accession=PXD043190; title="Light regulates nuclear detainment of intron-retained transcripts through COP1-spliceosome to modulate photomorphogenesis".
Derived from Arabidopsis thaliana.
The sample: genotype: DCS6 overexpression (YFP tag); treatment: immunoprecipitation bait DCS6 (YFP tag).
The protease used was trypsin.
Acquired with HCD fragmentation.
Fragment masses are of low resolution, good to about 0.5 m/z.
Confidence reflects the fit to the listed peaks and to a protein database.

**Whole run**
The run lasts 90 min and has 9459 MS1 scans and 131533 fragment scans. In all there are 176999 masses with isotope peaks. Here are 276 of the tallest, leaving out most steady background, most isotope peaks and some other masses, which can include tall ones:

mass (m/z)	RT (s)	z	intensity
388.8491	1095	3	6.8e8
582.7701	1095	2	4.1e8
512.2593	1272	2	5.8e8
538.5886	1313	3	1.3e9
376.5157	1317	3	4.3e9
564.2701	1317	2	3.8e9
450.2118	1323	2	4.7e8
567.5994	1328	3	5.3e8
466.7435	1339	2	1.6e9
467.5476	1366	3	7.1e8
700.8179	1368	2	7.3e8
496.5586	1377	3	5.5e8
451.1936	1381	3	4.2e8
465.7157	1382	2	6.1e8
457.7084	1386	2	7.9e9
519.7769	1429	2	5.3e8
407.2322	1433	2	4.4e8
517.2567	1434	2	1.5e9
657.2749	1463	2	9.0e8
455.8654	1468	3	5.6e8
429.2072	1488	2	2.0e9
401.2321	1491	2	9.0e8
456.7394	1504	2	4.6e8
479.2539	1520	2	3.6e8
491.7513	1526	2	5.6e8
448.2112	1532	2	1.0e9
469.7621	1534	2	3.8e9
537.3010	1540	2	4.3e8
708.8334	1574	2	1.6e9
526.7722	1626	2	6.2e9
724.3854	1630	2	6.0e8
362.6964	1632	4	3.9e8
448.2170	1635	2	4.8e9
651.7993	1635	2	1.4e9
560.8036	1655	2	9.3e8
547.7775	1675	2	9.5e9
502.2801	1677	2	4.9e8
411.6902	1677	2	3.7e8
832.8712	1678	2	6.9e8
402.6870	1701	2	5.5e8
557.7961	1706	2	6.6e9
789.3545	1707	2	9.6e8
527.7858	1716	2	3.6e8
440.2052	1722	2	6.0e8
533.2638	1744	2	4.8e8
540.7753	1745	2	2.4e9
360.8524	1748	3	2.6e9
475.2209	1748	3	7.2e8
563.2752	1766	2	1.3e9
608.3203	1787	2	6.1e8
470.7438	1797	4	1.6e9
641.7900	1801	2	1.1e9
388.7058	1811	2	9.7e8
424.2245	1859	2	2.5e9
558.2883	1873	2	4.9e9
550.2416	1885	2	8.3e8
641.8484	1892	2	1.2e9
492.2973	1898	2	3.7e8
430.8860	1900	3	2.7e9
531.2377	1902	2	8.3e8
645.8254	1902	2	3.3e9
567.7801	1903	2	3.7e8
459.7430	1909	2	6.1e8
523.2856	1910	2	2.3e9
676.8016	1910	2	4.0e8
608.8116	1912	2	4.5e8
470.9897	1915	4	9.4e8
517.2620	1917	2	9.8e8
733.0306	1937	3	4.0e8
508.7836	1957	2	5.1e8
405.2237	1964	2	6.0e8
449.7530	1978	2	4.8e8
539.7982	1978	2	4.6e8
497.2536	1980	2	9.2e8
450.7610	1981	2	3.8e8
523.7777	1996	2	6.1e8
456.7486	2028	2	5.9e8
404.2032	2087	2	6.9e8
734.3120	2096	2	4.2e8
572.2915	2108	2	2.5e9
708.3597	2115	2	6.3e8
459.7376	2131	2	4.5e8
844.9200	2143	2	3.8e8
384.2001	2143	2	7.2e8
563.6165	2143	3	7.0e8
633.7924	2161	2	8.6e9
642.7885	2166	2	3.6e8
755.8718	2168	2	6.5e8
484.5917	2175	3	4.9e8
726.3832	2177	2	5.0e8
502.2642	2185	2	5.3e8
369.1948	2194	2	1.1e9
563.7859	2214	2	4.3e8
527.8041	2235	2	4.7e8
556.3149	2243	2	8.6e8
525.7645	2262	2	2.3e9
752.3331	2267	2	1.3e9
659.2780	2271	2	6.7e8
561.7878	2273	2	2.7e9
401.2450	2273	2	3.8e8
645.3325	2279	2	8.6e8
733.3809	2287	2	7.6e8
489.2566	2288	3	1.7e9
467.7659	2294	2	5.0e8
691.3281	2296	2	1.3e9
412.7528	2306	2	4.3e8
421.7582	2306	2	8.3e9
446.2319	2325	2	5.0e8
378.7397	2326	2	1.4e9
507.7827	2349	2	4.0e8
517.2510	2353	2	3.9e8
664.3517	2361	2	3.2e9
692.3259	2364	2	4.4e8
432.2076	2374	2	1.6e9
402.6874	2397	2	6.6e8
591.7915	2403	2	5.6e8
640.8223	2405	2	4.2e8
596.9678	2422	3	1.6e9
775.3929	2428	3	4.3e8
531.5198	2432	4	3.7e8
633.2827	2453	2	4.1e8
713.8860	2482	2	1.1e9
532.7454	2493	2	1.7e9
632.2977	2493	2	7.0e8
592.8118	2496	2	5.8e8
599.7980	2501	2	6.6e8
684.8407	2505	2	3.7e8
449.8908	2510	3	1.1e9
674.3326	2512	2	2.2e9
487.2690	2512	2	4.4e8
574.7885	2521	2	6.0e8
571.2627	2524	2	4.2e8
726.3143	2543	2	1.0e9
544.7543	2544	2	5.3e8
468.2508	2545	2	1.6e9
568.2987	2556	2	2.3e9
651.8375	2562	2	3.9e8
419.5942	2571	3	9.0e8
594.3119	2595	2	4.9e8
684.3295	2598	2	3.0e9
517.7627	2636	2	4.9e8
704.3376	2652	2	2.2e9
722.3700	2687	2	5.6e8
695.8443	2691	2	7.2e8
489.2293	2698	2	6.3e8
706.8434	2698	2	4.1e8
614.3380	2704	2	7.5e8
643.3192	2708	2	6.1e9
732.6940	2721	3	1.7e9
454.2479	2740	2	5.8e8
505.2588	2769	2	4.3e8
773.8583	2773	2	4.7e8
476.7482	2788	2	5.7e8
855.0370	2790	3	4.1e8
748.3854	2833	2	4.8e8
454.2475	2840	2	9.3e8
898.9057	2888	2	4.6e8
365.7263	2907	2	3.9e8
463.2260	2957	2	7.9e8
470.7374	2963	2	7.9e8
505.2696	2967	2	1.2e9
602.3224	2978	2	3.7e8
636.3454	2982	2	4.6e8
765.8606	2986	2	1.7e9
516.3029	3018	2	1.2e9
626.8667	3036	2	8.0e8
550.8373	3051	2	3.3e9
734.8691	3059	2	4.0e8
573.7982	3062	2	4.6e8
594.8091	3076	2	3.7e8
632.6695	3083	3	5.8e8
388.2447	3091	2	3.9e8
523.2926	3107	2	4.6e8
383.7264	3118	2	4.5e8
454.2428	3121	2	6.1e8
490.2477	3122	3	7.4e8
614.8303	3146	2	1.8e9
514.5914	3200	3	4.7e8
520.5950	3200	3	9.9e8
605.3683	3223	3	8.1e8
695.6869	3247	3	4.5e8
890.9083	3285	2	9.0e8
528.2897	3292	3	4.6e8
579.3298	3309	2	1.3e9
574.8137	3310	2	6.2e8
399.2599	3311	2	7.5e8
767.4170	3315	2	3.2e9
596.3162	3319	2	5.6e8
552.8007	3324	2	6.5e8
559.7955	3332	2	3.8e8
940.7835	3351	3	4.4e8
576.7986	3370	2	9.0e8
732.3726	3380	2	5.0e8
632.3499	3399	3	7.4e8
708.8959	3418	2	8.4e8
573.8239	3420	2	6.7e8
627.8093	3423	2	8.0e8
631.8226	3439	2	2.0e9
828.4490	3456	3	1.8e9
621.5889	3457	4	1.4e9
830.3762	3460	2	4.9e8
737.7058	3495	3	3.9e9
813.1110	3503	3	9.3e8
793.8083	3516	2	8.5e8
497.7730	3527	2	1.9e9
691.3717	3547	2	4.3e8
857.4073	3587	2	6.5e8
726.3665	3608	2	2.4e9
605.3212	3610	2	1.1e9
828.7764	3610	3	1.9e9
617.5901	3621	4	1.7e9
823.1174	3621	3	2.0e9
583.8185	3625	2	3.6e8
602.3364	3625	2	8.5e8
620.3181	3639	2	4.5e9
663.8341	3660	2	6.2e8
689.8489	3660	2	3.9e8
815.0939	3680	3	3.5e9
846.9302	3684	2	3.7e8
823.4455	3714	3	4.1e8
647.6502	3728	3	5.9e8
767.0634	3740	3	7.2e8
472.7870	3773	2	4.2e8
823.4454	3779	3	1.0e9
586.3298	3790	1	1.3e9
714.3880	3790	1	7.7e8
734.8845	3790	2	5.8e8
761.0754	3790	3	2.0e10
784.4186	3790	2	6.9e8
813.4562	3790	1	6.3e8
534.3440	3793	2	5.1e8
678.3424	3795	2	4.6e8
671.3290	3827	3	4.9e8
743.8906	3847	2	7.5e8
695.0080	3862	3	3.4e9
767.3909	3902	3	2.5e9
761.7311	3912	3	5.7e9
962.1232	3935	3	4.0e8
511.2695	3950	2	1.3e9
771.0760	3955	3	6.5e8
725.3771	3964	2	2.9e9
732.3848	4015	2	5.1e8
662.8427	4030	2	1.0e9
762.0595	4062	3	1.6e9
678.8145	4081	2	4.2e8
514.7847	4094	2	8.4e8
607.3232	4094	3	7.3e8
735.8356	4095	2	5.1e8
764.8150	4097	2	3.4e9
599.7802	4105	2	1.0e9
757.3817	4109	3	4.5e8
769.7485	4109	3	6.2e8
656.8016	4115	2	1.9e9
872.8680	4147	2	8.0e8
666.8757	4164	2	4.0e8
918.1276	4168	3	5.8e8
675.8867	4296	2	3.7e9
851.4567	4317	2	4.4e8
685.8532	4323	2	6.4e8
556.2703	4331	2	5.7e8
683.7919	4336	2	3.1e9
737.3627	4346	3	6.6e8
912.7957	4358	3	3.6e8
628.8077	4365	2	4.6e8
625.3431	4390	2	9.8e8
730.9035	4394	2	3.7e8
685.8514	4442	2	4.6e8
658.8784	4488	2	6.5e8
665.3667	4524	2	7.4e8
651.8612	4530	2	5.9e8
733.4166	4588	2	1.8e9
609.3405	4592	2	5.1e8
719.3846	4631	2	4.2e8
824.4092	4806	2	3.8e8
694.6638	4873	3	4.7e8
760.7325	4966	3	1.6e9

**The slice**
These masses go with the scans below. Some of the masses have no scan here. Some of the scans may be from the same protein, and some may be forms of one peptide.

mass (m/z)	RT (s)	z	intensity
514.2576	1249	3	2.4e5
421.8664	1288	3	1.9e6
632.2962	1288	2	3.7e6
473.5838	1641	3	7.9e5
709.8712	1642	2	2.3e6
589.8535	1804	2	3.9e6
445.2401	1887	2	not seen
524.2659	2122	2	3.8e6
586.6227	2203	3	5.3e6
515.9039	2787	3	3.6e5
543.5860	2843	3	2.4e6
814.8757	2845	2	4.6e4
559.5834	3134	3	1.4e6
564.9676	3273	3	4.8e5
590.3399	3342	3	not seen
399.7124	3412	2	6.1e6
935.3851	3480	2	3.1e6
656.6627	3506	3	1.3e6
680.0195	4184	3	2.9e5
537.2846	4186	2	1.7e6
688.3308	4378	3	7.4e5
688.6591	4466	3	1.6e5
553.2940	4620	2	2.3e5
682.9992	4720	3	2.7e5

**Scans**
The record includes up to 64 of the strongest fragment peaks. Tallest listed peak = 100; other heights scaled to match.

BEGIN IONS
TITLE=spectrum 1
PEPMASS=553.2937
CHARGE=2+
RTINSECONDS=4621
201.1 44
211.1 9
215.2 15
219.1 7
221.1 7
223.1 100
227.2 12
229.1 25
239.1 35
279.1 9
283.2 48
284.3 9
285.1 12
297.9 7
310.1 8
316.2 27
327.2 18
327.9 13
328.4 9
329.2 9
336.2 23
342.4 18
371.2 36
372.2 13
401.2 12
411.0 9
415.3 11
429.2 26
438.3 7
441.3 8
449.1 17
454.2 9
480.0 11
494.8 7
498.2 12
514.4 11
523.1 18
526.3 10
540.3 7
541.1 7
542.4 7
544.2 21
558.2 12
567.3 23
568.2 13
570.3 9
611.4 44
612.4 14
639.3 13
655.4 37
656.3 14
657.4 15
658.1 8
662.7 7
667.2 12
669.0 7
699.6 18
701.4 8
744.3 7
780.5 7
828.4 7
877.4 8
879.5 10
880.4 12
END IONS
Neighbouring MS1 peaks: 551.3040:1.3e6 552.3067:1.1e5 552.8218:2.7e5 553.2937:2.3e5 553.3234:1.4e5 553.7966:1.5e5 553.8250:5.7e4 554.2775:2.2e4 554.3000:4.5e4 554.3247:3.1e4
Labelled peaks:
201.1 → a2
211.1 → b2-H2O
223.1 → y2
229.1 → b2
336.2 → y3
342.4 → b3
401.2 → a4
429.2 → b4
449.1 → y4
526.3 → b5-H2O
639.3 → b6-H2O
657.4 → b6
877.4 → y8
Best match: EVLSDILLGM[+15.9949] (confidence 99%)

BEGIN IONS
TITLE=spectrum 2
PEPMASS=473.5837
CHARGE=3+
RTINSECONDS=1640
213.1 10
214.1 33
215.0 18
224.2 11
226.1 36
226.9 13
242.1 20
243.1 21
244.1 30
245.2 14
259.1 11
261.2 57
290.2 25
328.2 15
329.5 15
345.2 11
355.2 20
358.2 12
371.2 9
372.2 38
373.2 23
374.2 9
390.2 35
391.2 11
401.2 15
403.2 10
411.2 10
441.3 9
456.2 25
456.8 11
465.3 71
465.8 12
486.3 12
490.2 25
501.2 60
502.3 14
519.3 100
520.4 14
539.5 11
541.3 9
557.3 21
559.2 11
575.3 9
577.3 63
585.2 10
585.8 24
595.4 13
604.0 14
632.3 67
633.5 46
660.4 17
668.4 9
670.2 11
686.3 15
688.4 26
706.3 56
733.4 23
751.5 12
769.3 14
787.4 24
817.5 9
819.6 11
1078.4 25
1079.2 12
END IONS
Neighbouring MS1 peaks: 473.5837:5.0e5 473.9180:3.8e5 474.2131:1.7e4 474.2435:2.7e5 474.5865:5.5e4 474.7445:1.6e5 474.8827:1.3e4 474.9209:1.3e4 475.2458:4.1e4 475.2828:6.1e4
Labelled peaks:
213.1 → b2
261.2 → y2
372.2 → y3-H2O
390.2 → y3
391.2 → y3 isotope
456.2 → b4
501.2 → y4-H2O
519.3 → y4
520.4 → y4 isotope
557.3 → a5
604.0 → y10++
632.3 → y5
660.4 → y11++
668.4 → b6-H2O
686.3 → b6
733.4 → y6
787.4 → b7
1078.4 → y9
Best match: VLKDETTIEENK (confidence 99%)

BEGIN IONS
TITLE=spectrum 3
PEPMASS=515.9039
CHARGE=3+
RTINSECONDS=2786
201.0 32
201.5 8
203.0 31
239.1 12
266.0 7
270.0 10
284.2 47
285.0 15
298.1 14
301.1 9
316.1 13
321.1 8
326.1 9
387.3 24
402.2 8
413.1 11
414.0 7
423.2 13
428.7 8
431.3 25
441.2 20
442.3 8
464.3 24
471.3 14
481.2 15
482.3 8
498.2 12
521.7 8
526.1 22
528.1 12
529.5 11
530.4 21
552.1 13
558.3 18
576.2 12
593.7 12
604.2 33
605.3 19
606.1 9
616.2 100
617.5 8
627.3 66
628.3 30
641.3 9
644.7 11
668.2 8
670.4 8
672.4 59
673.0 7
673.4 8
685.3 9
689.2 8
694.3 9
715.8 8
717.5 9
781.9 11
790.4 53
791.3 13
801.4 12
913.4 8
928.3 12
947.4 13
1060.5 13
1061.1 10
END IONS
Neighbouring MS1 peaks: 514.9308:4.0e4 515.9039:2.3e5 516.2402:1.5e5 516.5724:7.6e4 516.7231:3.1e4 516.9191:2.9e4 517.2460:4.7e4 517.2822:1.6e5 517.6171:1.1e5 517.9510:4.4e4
Labelled peaks:
203.0 → b2
284.2 → y2
298.1 → b3-H2O
316.1 → b3
413.1 → b4-H2O or y3-H2O
431.3 → y3
464.3 → y7++
530.4 → y4
558.3 → y9++ or b10++
616.2 → y10++
627.3 → y5
628.3 → y5 isotope
672.4 → y11++
715.8 → y12++
790.4 → y6
791.3 → y6 isotope
Best match: DSIDSTHYPVFHQ (confidence 99%)

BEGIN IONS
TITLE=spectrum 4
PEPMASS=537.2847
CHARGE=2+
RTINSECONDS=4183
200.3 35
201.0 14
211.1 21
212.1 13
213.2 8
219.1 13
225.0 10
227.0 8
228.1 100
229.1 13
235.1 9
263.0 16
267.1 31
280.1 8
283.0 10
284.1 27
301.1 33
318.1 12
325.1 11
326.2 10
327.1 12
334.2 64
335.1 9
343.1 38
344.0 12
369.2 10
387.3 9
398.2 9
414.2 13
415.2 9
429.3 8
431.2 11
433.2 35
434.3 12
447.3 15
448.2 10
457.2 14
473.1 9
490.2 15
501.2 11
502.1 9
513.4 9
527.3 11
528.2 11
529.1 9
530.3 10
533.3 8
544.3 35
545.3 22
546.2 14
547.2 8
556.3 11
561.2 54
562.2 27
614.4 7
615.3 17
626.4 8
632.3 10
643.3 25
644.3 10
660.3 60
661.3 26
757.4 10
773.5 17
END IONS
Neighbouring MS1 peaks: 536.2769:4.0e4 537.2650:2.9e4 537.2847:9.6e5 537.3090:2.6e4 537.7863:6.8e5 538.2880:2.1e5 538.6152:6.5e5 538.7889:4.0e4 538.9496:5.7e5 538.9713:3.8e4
Labelled peaks:
211.1 → b2-NH3
228.1 → b2
283.0 → y3-H2O
284.1 → y3-NH3
301.1 → y3
325.1 → b3-H2O
343.1 → b3
414.2 → y4
473.1 → b4-NH3
490.2 → b4
513.4 → y5
528.2 → p-H2O++
561.2 → b5
562.2 → b5 isotope
643.3 → b6-NH3
644.3 → b6-NH3 isotope
660.3 → b6
661.3 → b6 isotope
773.5 → b7
Best match: NLDFAVINPA (confidence 98%)

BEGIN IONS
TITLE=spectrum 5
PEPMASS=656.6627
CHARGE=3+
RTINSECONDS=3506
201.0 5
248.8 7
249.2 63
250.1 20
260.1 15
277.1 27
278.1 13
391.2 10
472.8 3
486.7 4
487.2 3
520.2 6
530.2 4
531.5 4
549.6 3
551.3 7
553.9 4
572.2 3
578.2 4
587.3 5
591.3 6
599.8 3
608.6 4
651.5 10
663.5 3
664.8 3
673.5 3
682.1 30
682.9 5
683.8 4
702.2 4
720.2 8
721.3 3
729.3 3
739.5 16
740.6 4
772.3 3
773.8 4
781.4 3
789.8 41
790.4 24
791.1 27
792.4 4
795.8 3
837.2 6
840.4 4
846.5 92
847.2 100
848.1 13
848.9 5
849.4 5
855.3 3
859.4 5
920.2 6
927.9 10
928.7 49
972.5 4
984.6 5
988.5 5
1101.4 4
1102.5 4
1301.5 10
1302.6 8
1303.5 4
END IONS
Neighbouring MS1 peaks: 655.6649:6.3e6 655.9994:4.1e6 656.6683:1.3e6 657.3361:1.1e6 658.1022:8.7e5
Labelled peaks:
249.2 → a2
260.1 → y2
277.1 → b2
391.2 → y3
520.2 → y4
578.2 → a5
591.3 → y5
682.1 → y12++
702.2 → y6-H2O
720.2 → y6
739.5 → y13++
789.8 → y14++ or b14++
846.5 → y15++
849.4 → a7
859.4 → b7-H2O
927.9 → y16++
Best match: LYLTDDRGNSIEAEMLK (confidence 99%)

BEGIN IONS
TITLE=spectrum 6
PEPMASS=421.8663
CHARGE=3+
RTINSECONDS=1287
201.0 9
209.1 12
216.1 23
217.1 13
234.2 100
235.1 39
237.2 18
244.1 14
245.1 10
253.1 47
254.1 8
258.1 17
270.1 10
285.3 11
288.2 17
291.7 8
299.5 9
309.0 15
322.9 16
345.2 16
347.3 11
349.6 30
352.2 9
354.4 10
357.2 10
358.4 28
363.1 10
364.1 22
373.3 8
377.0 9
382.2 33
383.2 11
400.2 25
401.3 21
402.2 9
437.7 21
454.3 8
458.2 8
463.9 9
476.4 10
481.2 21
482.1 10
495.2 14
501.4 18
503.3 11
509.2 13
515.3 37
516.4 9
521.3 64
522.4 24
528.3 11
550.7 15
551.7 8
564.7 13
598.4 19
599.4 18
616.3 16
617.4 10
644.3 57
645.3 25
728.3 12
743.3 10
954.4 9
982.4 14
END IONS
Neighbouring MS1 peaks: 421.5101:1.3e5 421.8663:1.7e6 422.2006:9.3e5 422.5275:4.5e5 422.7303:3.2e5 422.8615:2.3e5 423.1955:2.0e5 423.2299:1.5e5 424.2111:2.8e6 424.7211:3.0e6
Labelled peaks:
216.1 → y2-H2O
234.2 → y2
258.1 → b4++
322.9 → b5++
345.2 → y3-H2O
363.1 → y3
382.2 → b3-H2O
383.2 → b3-H2O isotope
400.2 → b3
501.4 → y9++
515.3 → b4
516.4 → b4 isotope
521.3 → y5
522.4 → y5 isotope
644.3 → b5
645.3 → b5 isotope
743.3 → b6
Best match: YVHDEVTGESK (confidence 99%)

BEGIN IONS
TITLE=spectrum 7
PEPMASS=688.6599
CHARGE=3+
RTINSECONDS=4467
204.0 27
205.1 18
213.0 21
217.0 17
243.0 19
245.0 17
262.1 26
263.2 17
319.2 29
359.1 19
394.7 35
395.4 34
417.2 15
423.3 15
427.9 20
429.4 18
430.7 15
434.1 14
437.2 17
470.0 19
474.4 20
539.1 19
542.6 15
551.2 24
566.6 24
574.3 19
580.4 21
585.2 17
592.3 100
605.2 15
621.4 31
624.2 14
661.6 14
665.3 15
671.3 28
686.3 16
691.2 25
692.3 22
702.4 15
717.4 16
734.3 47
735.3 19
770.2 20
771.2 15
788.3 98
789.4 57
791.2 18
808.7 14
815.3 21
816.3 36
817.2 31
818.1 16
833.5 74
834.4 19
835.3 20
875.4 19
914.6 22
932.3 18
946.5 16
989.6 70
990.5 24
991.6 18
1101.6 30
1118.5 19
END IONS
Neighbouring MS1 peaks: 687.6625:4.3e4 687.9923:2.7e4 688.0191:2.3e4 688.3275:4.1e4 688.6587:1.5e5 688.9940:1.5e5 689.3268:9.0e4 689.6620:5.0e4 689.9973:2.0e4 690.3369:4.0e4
Labelled peaks:
204.0 → y2
262.1 → b2
319.2 → y3
394.7 → y8++
417.2 → y4-NH3 or b7++
434.1 → y4
574.3 → y6-H2O
592.3 → y6
621.4 → b5
691.2 → y7
734.3 → b6
735.3 → b6 isotope
788.3 → y8
789.4 → y8 isotope
816.3 → b16++
833.5 → b7
834.4 → b7 isotope
875.4 → y9
932.3 → y10
946.5 → b8
989.6 → y11
990.5 → y11 isotope
1118.5 → y12
Best match: M[+15.9949]NMLDLVLEGGSPVGTDN[+0.9840]GK (confidence 80%); alternatively MNM[+15.9949]LDLVLEGGSPVGTDN[+0.9840]GK (confidence 10%)
Same sequence; the site is what is uncertain.

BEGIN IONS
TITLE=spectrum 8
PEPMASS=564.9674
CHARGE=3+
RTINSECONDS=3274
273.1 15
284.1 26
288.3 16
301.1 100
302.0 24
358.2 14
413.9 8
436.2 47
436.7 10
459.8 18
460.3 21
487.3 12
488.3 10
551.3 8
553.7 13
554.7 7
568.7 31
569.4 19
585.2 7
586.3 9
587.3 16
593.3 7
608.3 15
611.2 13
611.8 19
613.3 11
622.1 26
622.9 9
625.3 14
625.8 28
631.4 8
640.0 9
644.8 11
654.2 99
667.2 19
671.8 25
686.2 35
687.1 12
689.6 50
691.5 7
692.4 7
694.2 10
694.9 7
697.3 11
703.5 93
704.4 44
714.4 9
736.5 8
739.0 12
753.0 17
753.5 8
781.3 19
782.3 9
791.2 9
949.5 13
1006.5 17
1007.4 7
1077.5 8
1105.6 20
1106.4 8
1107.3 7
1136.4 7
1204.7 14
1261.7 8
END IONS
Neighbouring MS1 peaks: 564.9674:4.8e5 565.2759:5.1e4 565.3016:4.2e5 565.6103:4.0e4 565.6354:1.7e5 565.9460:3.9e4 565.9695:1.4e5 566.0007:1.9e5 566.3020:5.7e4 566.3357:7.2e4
Labelled peaks:
273.1 → a2
288.3 → y3
301.1 → b2
358.2 → b3
436.2 → b12+++
568.7 → b10++
586.3 → b5
611.8 → y12++
625.8 → b11++
644.8 → b12-H2O++
654.2 → b12++
694.2 → y7 or b13-H2O++
697.3 → b6-NH3 or y14++
703.5 → b13++
714.4 → b6
753.0 → b14++
781.3 → b15++
1136.4 → b10
Best match: YHGLDKPGMHIGVVGL (confidence 99%)

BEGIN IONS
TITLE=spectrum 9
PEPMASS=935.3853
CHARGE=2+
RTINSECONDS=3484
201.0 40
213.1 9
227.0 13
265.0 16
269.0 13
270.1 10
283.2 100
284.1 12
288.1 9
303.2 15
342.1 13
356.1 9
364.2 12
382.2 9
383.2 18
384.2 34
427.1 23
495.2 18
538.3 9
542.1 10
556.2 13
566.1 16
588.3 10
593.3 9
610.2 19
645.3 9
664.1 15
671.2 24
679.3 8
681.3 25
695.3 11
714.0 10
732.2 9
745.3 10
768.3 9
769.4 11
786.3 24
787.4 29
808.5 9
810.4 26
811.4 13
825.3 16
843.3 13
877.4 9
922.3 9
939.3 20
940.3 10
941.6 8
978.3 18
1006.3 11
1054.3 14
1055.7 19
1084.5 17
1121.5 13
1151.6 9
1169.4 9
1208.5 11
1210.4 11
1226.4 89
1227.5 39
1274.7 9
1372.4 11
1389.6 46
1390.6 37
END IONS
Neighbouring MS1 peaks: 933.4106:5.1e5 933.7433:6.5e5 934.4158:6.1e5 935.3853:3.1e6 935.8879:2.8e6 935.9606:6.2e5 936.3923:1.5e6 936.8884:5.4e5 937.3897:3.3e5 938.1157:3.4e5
Labelled peaks:
213.1 → b2
270.1 → b3
283.2 → y2
356.1 → a4
364.2 → y3-H2O
382.2 → y3
384.2 → b4
593.3 → b6-NH3
610.2 → b6
681.3 → b7
810.4 → b8
811.4 → b8 isotope
922.3 → b9-NH3
939.3 → b9
940.3 → b9 isotope
1054.3 → b10
1169.4 → b11
1208.5 → b12-H2O
1226.4 → b12
1227.5 → b12 isotope
1372.4 → b13-NH3
1389.6 → y12
1390.6 → y12 isotope
Best match: DPGNPEAEEDDGYVVTY (confidence 99%)

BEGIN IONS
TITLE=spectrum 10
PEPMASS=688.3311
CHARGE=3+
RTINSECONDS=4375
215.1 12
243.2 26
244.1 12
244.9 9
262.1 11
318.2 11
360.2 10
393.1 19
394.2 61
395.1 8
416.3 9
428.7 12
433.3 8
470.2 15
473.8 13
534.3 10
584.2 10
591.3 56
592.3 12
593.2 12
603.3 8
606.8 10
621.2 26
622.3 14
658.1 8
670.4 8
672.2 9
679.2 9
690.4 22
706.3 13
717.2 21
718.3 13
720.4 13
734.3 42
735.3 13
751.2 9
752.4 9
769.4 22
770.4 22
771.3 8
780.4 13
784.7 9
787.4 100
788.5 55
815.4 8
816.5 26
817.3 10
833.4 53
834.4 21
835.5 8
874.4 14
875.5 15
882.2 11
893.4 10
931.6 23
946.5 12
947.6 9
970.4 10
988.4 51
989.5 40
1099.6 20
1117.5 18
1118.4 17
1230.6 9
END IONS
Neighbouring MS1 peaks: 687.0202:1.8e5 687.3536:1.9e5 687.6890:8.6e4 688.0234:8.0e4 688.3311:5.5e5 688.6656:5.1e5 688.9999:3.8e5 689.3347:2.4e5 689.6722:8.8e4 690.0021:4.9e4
Labelled peaks:
262.1 → b2
318.2 → y3
393.1 → b3
394.2 → y8++
433.3 → y4
534.3 → y5
591.3 → y6
592.3 → y6 isotope
621.2 → b5
622.3 → b5 isotope
690.4 → y7
706.3 → a6
734.3 → b6
735.3 → b6 isotope
769.4 → y8-H2O
787.4 → y8
788.5 → y8 isotope
815.4 → b7-H2O
833.4 → b7
834.4 → b7 isotope
874.4 → y9
946.5 → b8
947.6 → b8 isotope
988.4 → y11
989.5 → y11 isotope
1117.5 → y12
1230.6 → y13
Best match: M[+15.9949]NMLDLVLEGGSPVGTDNGK (confidence 90%); alternatively MNM[+15.9949]LDLVLEGGSPVGTDNGK (confidence 10%)
Same sequence; the site is what is uncertain.

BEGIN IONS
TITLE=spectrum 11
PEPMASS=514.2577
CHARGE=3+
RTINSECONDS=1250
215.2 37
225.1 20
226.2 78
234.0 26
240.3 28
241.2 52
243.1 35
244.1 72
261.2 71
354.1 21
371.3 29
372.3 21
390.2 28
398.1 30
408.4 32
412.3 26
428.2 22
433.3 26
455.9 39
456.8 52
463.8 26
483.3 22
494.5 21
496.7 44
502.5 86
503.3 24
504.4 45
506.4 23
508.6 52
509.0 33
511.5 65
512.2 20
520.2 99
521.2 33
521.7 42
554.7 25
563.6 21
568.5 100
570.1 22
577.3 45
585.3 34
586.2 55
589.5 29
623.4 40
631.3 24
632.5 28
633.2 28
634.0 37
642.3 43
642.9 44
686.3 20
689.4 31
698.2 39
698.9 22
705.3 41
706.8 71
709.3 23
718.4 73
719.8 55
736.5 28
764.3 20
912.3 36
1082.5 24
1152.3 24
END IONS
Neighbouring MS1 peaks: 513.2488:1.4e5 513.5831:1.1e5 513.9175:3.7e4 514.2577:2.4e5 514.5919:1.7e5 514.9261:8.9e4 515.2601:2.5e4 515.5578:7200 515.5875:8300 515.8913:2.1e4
Labelled peaks:
240.3 → b2-H2O
261.2 → y2
371.3 → b3
412.3 → b7++
428.2 → y7++
455.9 → b8++
456.8 → y8++
483.3 → b4-NH3
502.5 → y4
508.6 → p-H2O+++
520.2 → b9++
521.7 → y9++
586.2 → y10++
631.3 → y5
642.3 → y11++
686.3 → b6
698.2 → b12++
706.8 → y12++
718.4 → y6
912.3 → y8
Best match: KELEEGHSELQNK (confidence 99%)

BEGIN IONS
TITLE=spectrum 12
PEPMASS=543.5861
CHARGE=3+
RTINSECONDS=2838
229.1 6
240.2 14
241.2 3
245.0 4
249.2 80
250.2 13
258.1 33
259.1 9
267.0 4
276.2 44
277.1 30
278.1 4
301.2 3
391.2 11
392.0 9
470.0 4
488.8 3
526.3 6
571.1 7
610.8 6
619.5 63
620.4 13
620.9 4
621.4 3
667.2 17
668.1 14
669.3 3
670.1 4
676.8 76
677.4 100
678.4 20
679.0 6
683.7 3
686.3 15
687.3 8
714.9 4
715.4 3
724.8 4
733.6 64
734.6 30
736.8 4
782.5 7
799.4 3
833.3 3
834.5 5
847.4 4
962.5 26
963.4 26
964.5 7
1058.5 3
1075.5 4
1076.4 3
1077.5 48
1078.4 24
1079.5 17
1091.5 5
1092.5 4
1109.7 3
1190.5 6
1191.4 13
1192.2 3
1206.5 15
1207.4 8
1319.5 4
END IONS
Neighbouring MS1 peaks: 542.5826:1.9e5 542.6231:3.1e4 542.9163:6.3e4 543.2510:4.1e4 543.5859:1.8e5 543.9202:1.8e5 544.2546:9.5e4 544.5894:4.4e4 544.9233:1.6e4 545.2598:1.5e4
Labelled peaks:
249.2 → a2
258.1 → y2-H2O
276.2 → y2
391.2 → y3
526.3 → y8++
619.5 → y10++
667.2 → y5
676.8 → y11++
677.4 → b11++
733.6 → y12++
782.5 → y6
847.4 → b7
962.5 → b8
1091.5 → b9-H2O
1092.5 → b9-H2O isotope
Best match: YLDGERLDFEDEK (confidence 99%)

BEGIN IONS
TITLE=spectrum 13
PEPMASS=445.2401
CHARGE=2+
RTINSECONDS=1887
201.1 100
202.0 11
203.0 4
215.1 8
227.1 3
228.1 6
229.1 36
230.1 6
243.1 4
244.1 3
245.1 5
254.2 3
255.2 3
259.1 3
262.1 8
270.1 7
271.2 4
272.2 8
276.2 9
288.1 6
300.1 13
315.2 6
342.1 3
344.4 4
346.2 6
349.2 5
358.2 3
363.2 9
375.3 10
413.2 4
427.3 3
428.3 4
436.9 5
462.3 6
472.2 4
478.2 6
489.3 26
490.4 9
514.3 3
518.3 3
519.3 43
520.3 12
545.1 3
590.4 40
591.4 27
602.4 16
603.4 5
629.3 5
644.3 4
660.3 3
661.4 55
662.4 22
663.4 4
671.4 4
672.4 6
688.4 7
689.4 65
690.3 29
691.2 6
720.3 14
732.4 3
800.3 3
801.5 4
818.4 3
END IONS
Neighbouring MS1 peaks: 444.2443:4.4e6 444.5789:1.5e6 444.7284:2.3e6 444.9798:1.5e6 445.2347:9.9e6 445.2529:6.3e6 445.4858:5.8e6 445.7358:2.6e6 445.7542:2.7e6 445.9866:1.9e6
Labelled peaks:
201.1 → b2
262.1 → y2
270.1 → b3-H2O
288.1 → b3
358.2 → y3-NH3
375.3 → y3
472.2 → y4-NH3
489.3 → y4
490.4 → y4 isotope
602.4 → y5
603.4 → y5 isotope
671.4 → y6-H2O
672.4 → y6-NH3
689.4 → y6
690.3 → y6 isotope
818.4 → y7
Best match: AESLNISR (confidence 99%)

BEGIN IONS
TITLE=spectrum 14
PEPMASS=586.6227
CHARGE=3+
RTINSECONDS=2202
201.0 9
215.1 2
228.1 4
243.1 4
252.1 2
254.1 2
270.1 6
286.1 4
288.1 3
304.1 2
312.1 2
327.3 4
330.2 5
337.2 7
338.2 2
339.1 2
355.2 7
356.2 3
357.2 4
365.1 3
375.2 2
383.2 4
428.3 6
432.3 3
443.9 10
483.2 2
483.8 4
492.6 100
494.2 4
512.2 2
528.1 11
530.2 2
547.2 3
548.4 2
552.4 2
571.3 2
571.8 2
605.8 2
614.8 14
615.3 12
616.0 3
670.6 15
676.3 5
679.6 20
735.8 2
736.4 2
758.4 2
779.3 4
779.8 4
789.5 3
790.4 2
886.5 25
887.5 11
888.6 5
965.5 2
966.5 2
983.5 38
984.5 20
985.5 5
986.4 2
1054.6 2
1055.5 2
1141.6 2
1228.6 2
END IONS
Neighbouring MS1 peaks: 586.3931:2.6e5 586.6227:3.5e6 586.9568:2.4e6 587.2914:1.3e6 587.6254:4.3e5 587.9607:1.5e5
Labelled peaks:
201.0 → b2
270.1 → b3-H2O
288.1 → b3
383.2 → b4-H2O
432.3 → y3
443.9 → y7++
492.6 → y8++
512.2 → b5-H2O
528.1 → y9++
547.2 → y4
548.4 → y4 isotope
571.3 → y10++
614.8 → y11++
670.6 → y12-H2O++ or y12-NH3++
676.3 → y5
679.6 → y12++
779.3 → y14++
789.5 → y6
790.4 → y6 isotope
886.5 → y7
887.5 → y7 isotope
965.5 → y8-H2O
983.5 → y8
984.5 → y8 isotope
1054.6 → y9
1055.5 → y9 isotope
1141.6 → y10
1228.6 → y11
Best match: EASLESSAPPLEDREK (confidence 99%)

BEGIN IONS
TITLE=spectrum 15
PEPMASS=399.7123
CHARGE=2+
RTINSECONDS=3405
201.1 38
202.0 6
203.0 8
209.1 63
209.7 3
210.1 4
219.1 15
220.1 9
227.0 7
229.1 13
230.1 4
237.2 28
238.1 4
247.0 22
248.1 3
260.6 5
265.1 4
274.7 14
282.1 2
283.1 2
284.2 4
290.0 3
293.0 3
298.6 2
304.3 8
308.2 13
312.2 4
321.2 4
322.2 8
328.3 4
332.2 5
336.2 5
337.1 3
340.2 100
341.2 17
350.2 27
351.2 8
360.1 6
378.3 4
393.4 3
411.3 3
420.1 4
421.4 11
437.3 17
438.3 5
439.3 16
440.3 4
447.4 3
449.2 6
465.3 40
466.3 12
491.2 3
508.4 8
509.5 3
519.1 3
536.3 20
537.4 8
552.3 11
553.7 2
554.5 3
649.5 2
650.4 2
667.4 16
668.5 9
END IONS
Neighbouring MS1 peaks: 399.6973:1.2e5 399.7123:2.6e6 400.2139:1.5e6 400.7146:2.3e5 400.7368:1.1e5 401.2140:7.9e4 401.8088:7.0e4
Labelled peaks:
203.0 → y2
219.1 → a2
229.1 → b2-H2O
247.0 → b2
322.2 → y3-H2O
332.2 → a3
340.2 → y3
360.1 → b3
439.3 → y4
440.3 → y4 isotope
552.3 → y5
667.4 → y6 or b6
Best match: MDLVHAL (confidence 95%)

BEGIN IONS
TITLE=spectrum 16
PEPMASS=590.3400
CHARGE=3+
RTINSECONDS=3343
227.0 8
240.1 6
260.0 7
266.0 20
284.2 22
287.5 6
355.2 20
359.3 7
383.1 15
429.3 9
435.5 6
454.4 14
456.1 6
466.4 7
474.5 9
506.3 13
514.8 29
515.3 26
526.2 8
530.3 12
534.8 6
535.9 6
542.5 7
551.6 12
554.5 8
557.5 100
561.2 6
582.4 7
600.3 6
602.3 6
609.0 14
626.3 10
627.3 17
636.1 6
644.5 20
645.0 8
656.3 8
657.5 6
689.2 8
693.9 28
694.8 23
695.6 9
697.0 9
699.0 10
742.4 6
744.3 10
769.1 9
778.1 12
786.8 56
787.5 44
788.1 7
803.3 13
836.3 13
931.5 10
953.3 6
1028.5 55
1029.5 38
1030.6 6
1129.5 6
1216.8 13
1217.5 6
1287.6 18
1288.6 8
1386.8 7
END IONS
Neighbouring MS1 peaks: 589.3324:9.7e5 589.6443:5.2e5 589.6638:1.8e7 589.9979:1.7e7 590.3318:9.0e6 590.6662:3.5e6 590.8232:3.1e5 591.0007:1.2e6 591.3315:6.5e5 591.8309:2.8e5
Labelled peaks:
260.0 → y2
284.2 → b3
359.3 → y3
383.1 → b4
466.4 → y8++
514.8 → y9++
534.8 → b11++
557.5 → y16+++
602.3 → y5
609.0 → y11++
644.5 → y12++
693.9 → y13++
697.0 → b14-H2O++
778.1 → y15-H2O++
786.8 → y15++
931.5 → y8
1028.5 → y9
1029.5 → y9 isotope
1129.5 → y10
1287.6 → y12
1288.6 → y12 isotope
1386.8 → y13
Best match: VPSVVASTPETVKDVLK (confidence 99%)

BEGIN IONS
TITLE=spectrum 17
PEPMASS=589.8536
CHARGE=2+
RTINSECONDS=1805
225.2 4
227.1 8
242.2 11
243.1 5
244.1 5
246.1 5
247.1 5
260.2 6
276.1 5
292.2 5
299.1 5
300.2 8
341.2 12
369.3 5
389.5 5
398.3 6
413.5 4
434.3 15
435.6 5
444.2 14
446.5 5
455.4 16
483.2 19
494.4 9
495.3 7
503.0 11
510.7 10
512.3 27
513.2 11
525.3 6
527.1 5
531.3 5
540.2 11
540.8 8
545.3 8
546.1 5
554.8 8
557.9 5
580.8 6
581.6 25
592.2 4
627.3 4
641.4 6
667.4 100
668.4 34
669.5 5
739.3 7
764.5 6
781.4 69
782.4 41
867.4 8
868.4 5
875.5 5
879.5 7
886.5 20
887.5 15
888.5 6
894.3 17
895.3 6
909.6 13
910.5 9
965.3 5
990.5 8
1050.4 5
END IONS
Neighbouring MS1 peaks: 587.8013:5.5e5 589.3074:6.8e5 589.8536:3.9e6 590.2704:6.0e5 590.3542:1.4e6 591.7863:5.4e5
Labelled peaks:
242.2 → a3
341.2 → a4
369.3 → b4
455.4 → y9++
494.4 → y4-H2O
503.0 → b11++ or y10-H2O++
512.3 → y4
513.2 → y4 isotope
540.2 → y11++
667.4 → b8
668.4 → b8 isotope
739.3 → y7
867.4 → b10
868.4 → b10 isotope
909.6 → y9
910.5 → y9 isotope
Best match: VGIVAGGILSHR (confidence 99%)

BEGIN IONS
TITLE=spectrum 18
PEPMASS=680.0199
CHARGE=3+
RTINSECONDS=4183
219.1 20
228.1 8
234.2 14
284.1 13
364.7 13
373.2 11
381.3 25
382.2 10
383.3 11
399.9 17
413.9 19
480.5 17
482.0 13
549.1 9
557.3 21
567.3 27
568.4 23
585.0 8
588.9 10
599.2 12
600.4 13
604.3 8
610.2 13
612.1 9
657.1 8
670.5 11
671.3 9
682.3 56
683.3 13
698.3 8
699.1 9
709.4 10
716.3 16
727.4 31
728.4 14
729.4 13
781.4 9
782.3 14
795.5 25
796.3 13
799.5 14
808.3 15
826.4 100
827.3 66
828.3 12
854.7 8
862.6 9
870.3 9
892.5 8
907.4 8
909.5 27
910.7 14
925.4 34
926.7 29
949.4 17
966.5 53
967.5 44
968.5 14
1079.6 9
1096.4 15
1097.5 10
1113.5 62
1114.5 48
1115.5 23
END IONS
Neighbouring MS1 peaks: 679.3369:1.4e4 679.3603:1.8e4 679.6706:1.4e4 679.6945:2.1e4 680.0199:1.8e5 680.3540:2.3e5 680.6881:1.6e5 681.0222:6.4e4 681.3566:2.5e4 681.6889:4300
Labelled peaks:
228.1 → b2
234.2 → y2
381.3 → y3
413.9 → b8++
557.3 → y10++
567.3 → y5
682.3 → y6
683.3 → y6 isotope
709.4 → b7-H2O
727.4 → b7
728.4 → b7 isotope
795.5 → y7
796.3 → y7 isotope
826.4 → b8
827.3 → b8 isotope
892.5 → y8-NH3
907.4 → b9-H2O
909.5 → y8
925.4 → b9
966.5 → y9
1113.5 → y10
1114.5 → y10 isotope
Best match: VKDTPEGVVFGNLDSVFSK (confidence 99%)

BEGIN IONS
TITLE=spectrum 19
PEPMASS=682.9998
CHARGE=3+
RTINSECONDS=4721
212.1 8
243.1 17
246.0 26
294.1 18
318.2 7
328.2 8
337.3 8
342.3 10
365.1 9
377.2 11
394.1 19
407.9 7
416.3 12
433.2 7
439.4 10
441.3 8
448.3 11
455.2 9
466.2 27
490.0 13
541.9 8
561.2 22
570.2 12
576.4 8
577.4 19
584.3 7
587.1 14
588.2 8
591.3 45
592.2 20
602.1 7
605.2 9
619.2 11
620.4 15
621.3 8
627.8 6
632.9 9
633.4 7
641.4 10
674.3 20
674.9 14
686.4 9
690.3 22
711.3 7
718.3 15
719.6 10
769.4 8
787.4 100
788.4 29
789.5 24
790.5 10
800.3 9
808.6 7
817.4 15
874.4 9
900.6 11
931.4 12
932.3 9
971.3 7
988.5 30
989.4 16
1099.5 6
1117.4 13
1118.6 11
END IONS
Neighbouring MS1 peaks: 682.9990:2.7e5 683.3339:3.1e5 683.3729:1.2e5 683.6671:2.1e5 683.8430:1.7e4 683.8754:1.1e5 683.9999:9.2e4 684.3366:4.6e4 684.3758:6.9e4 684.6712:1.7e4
Against scan 10, this peptide measures about 15.99 Da lighter. Shared peaks include that scan's y3, y4, y6, y7, y8, y9, y11 and y12. Shifted by that mass: scan 10's b2 to 246.0, b3 to 377.2, b5 to 605.2, b6 to 718.3, b7 to 817.4.
Labelled peaks:
246.0 → b2
318.2 → y3
377.2 → b3
433.2 → y4
466.2 → y10++
591.3 → y6
592.2 → y6 isotope
605.2 → b5
690.3 → y7
718.3 → b6
769.4 → y8-H2O
787.4 → y8
788.4 → y8 isotope
800.3 → b7-NH3
817.4 → b7
874.4 → y9
931.4 → y10
932.3 → y10 isotope
988.5 → y11
989.4 → y11 isotope
1117.4 → y12
Best match: MNMLDLVLEGGSPVGTDNGK (confidence 99%)

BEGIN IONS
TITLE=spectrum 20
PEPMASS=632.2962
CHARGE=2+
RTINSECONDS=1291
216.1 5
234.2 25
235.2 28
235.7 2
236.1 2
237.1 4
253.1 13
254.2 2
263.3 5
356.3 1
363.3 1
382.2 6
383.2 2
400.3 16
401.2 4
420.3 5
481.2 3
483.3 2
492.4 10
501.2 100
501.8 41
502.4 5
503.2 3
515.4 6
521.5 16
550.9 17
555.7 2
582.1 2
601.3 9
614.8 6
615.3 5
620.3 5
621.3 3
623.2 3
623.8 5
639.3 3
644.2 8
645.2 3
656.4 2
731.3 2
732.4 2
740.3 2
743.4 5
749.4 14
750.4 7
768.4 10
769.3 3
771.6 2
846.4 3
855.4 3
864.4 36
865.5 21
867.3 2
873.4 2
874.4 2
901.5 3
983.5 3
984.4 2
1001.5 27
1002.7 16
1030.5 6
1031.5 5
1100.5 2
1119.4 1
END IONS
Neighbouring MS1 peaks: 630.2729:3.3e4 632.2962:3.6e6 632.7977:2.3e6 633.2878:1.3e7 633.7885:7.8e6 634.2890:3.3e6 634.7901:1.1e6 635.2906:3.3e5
The same neutral mass as scan 6, in a different charge state and at about the same time. The peaks in common include that scan's b3, b4, b5, b6, y2, y5 and y9++.
Labelled peaks:
234.2 → y2
235.2 → a2
263.3 → b2
382.2 → b3-H2O
383.2 → b3-H2O isotope
400.3 → b3
401.2 → b3 isotope
420.3 → y4
492.4 → y9-H2O++
501.2 → y9++
515.4 → b4
521.5 → y5
550.9 → y10++
620.3 → y6
644.2 → b5
645.2 → b5 isotope
732.4 → y7-NH3
743.4 → b6
749.4 → y7
750.4 → y7 isotope
846.4 → y8-H2O
864.4 → y8
865.5 → y8 isotope
901.5 → b8
983.5 → y9-H2O
1001.5 → y9
1030.5 → b9
1031.5 → b9 isotope
Best match: YVHDEVTGESK (confidence 99%)

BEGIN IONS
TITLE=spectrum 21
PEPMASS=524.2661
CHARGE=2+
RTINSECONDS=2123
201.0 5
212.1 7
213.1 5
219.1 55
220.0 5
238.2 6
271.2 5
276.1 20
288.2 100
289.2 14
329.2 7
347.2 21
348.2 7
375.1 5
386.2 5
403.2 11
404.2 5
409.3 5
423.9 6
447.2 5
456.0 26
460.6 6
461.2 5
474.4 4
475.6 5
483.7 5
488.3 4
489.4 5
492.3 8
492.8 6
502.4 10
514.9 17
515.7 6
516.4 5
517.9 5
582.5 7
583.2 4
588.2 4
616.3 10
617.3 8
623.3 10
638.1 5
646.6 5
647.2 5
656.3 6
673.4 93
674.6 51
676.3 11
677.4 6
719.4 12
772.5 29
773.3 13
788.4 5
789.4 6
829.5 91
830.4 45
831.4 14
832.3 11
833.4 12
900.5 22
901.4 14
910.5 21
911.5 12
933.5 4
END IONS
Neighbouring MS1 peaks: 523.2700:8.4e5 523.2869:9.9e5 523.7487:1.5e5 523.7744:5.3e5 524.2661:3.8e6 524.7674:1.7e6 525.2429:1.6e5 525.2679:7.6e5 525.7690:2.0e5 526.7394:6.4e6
Labelled peaks:
201.0 → b2-H2O
219.1 → b2
271.2 → y2-NH3
276.1 → b3
288.2 → y2
347.2 → a4
375.1 → b4
403.2 → y3
502.4 → y4
616.3 → y5
656.3 → y6-NH3
673.4 → y6
772.5 → y7
773.3 → y7 isotope
829.5 → y8
830.4 → y8 isotope
900.5 → y9
901.4 → y9 isotope
Best match: M[+15.9949]AGVGNVDIR (confidence 99%)

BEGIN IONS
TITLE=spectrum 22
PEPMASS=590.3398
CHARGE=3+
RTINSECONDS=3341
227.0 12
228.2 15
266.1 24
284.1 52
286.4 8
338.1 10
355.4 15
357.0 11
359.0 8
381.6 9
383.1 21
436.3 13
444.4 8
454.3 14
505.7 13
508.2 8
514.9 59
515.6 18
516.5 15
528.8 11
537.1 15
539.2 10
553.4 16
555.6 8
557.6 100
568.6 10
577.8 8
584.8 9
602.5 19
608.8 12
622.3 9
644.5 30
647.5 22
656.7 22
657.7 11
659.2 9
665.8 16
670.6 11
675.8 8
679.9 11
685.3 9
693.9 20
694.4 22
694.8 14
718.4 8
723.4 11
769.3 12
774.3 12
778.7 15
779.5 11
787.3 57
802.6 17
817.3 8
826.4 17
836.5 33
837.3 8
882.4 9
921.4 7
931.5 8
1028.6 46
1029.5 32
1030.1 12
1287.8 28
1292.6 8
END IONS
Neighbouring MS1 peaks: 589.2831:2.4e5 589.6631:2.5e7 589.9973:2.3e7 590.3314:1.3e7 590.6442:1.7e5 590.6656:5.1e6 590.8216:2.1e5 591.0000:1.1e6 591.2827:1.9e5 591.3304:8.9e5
The same precursor as scan 16 and at about the same time. The peaks in common include scan 16's y9, y9++, y11++, y12, y12++, y13++, y15++ and y16+++.
Labelled peaks:
284.1 → b3
454.3 → a5
514.9 → y9++
553.4 → b6
557.6 → y16+++
602.5 → y5
608.8 → y11++
622.3 → b7-H2O
644.5 → y12++
693.9 → y13++
787.3 → y15++
802.6 → y7
931.5 → y8
1028.6 → y9
1029.5 → y9 isotope
1287.8 → y12
Best match: VPSVVASTPETVKDVLK (confidence 99%)

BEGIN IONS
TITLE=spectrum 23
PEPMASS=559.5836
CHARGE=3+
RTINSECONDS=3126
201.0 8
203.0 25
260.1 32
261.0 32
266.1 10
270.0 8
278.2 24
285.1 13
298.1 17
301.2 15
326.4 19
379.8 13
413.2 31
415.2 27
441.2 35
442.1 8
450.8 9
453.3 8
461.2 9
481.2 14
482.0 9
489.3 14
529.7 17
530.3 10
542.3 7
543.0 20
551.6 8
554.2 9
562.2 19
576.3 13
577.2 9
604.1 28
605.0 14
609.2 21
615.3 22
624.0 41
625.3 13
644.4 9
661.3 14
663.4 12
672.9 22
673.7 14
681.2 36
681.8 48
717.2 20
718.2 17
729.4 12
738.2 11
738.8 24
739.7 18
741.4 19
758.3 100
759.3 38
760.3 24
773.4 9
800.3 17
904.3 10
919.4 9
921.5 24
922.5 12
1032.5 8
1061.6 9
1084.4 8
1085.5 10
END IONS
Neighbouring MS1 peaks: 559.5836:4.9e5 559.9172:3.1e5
Relative to scan 3, this peptide measures about 131.04 Da heavier. Recurring here: that scan's b2. Moved by the same mass: that scan's y2 to 415.2 (y3 here), y3 to 562.2 (y4 here), y4 to 661.3 (y5 here), y5 to 758.3 (y6 here), y6 to 921.5 (y7 here).
Labelled peaks:
203.0 → b2
260.1 → y2-H2O
278.2 → y2
379.8 → y6++
413.2 → b4-H2O
415.2 → y3
461.2 → y7++
529.7 → y8++
562.2 → y4
624.0 → y10++
661.3 → y5
681.2 → y11++
758.3 → y6
759.3 → y6 isotope
919.4 → b8
921.5 → y7
922.5 → y7 isotope
Best match: DSIDSTHYPVFHQM (confidence 99%)

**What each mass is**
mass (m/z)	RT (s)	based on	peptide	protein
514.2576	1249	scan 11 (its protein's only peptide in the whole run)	KELEEGHSELQNK	ELF6 (rests on one peptide)
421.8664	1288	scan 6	YVHDEVTGESK	CCD4
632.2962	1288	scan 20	YVHDEVTGESK	CCD4
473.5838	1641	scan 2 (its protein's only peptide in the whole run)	VLKDETTIEENK	RAD23C (rests on one peptide)
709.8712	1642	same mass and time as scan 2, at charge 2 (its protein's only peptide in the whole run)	VLKDETTIEENK	RAD23C (rests on one peptide)
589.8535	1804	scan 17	VGIVAGGILSHR	RING-type E3 ubiquitin transferase (A0A7G2ERR4)
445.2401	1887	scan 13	AESLNISR	CLPX1 (or a close relative)
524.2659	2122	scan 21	M[+15.9949]AGVGNVDIR	VHA-F
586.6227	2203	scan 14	EASLESSAPPLEDREK	FIS1A
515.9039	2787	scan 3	DSIDSTHYPVFHQ	At3g58140
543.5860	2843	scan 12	YLDGERLDFEDEK	RING-type E3 ubiquitin transferase (A0A7G2ERR4)
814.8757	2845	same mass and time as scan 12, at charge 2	YLDGERLDFEDEK	RING-type E3 ubiquitin transferase (A0A7G2ERR4)
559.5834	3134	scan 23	DSIDSTHYPVFHQM	At3g58140
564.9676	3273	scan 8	YHGLDKPGMHIGVVGL	CAD7 (or a close relative)
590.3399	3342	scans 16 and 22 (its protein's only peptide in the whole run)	VPSVVASTPETVKDVLK	CYP71B13 (rests on one peptide)
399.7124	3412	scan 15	MDLVHAL	CCD4
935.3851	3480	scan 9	DPGNPEAEEDDGYVVTY	CCD4
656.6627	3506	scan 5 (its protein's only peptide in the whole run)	LYLTDDRGNSIEAEMLK	UBP8 (rests on one peptide)
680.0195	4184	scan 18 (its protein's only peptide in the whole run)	VKDTPEGVVFGNLDSVFSK	UGT78D2 (or a close relative) (rests on one peptide)
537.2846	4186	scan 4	NLDFAVINPA	CCD4
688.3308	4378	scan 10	M[+15.9949]NMLDLVLEGGSPVGTDNGK (site uncertain)	CCD4
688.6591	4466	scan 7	M[+15.9949]NMLDLVLEGGSPVGTDN[+0.9840]GK (site uncertain)	CCD4
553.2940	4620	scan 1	EVLSDILLGM[+15.9949]	EF-hand domain-containing protein (A0A178V2T0)
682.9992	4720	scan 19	MNMLDLVLEGGSPVGTDNGK	CCD4

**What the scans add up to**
- Scans 3 and 23: 2 peptides of Phenylalanine--tRNA ligase, chloroplastic/mitochondrial (At3g58140, Q94K73). These scans cover residues 187-200 of its 429 residues.
- Scans 4, 6, 7, 9, 10, 15, 19 and 20: 5 peptides of Probable carotenoid cleavage dioxygenase 4, chloroplastic (CCD4, O49675). These scans cover residues 356-375, 434-440, 462-471 and 529-555 of its 595 residues.
- Scans 12 and 17: 2 peptides of RING-type E3 ubiquitin transferase (AT9943_LOCUS12894, A0A7G2ERR4). These scans cover residues 24-35 and 114-126 of its 556 residues.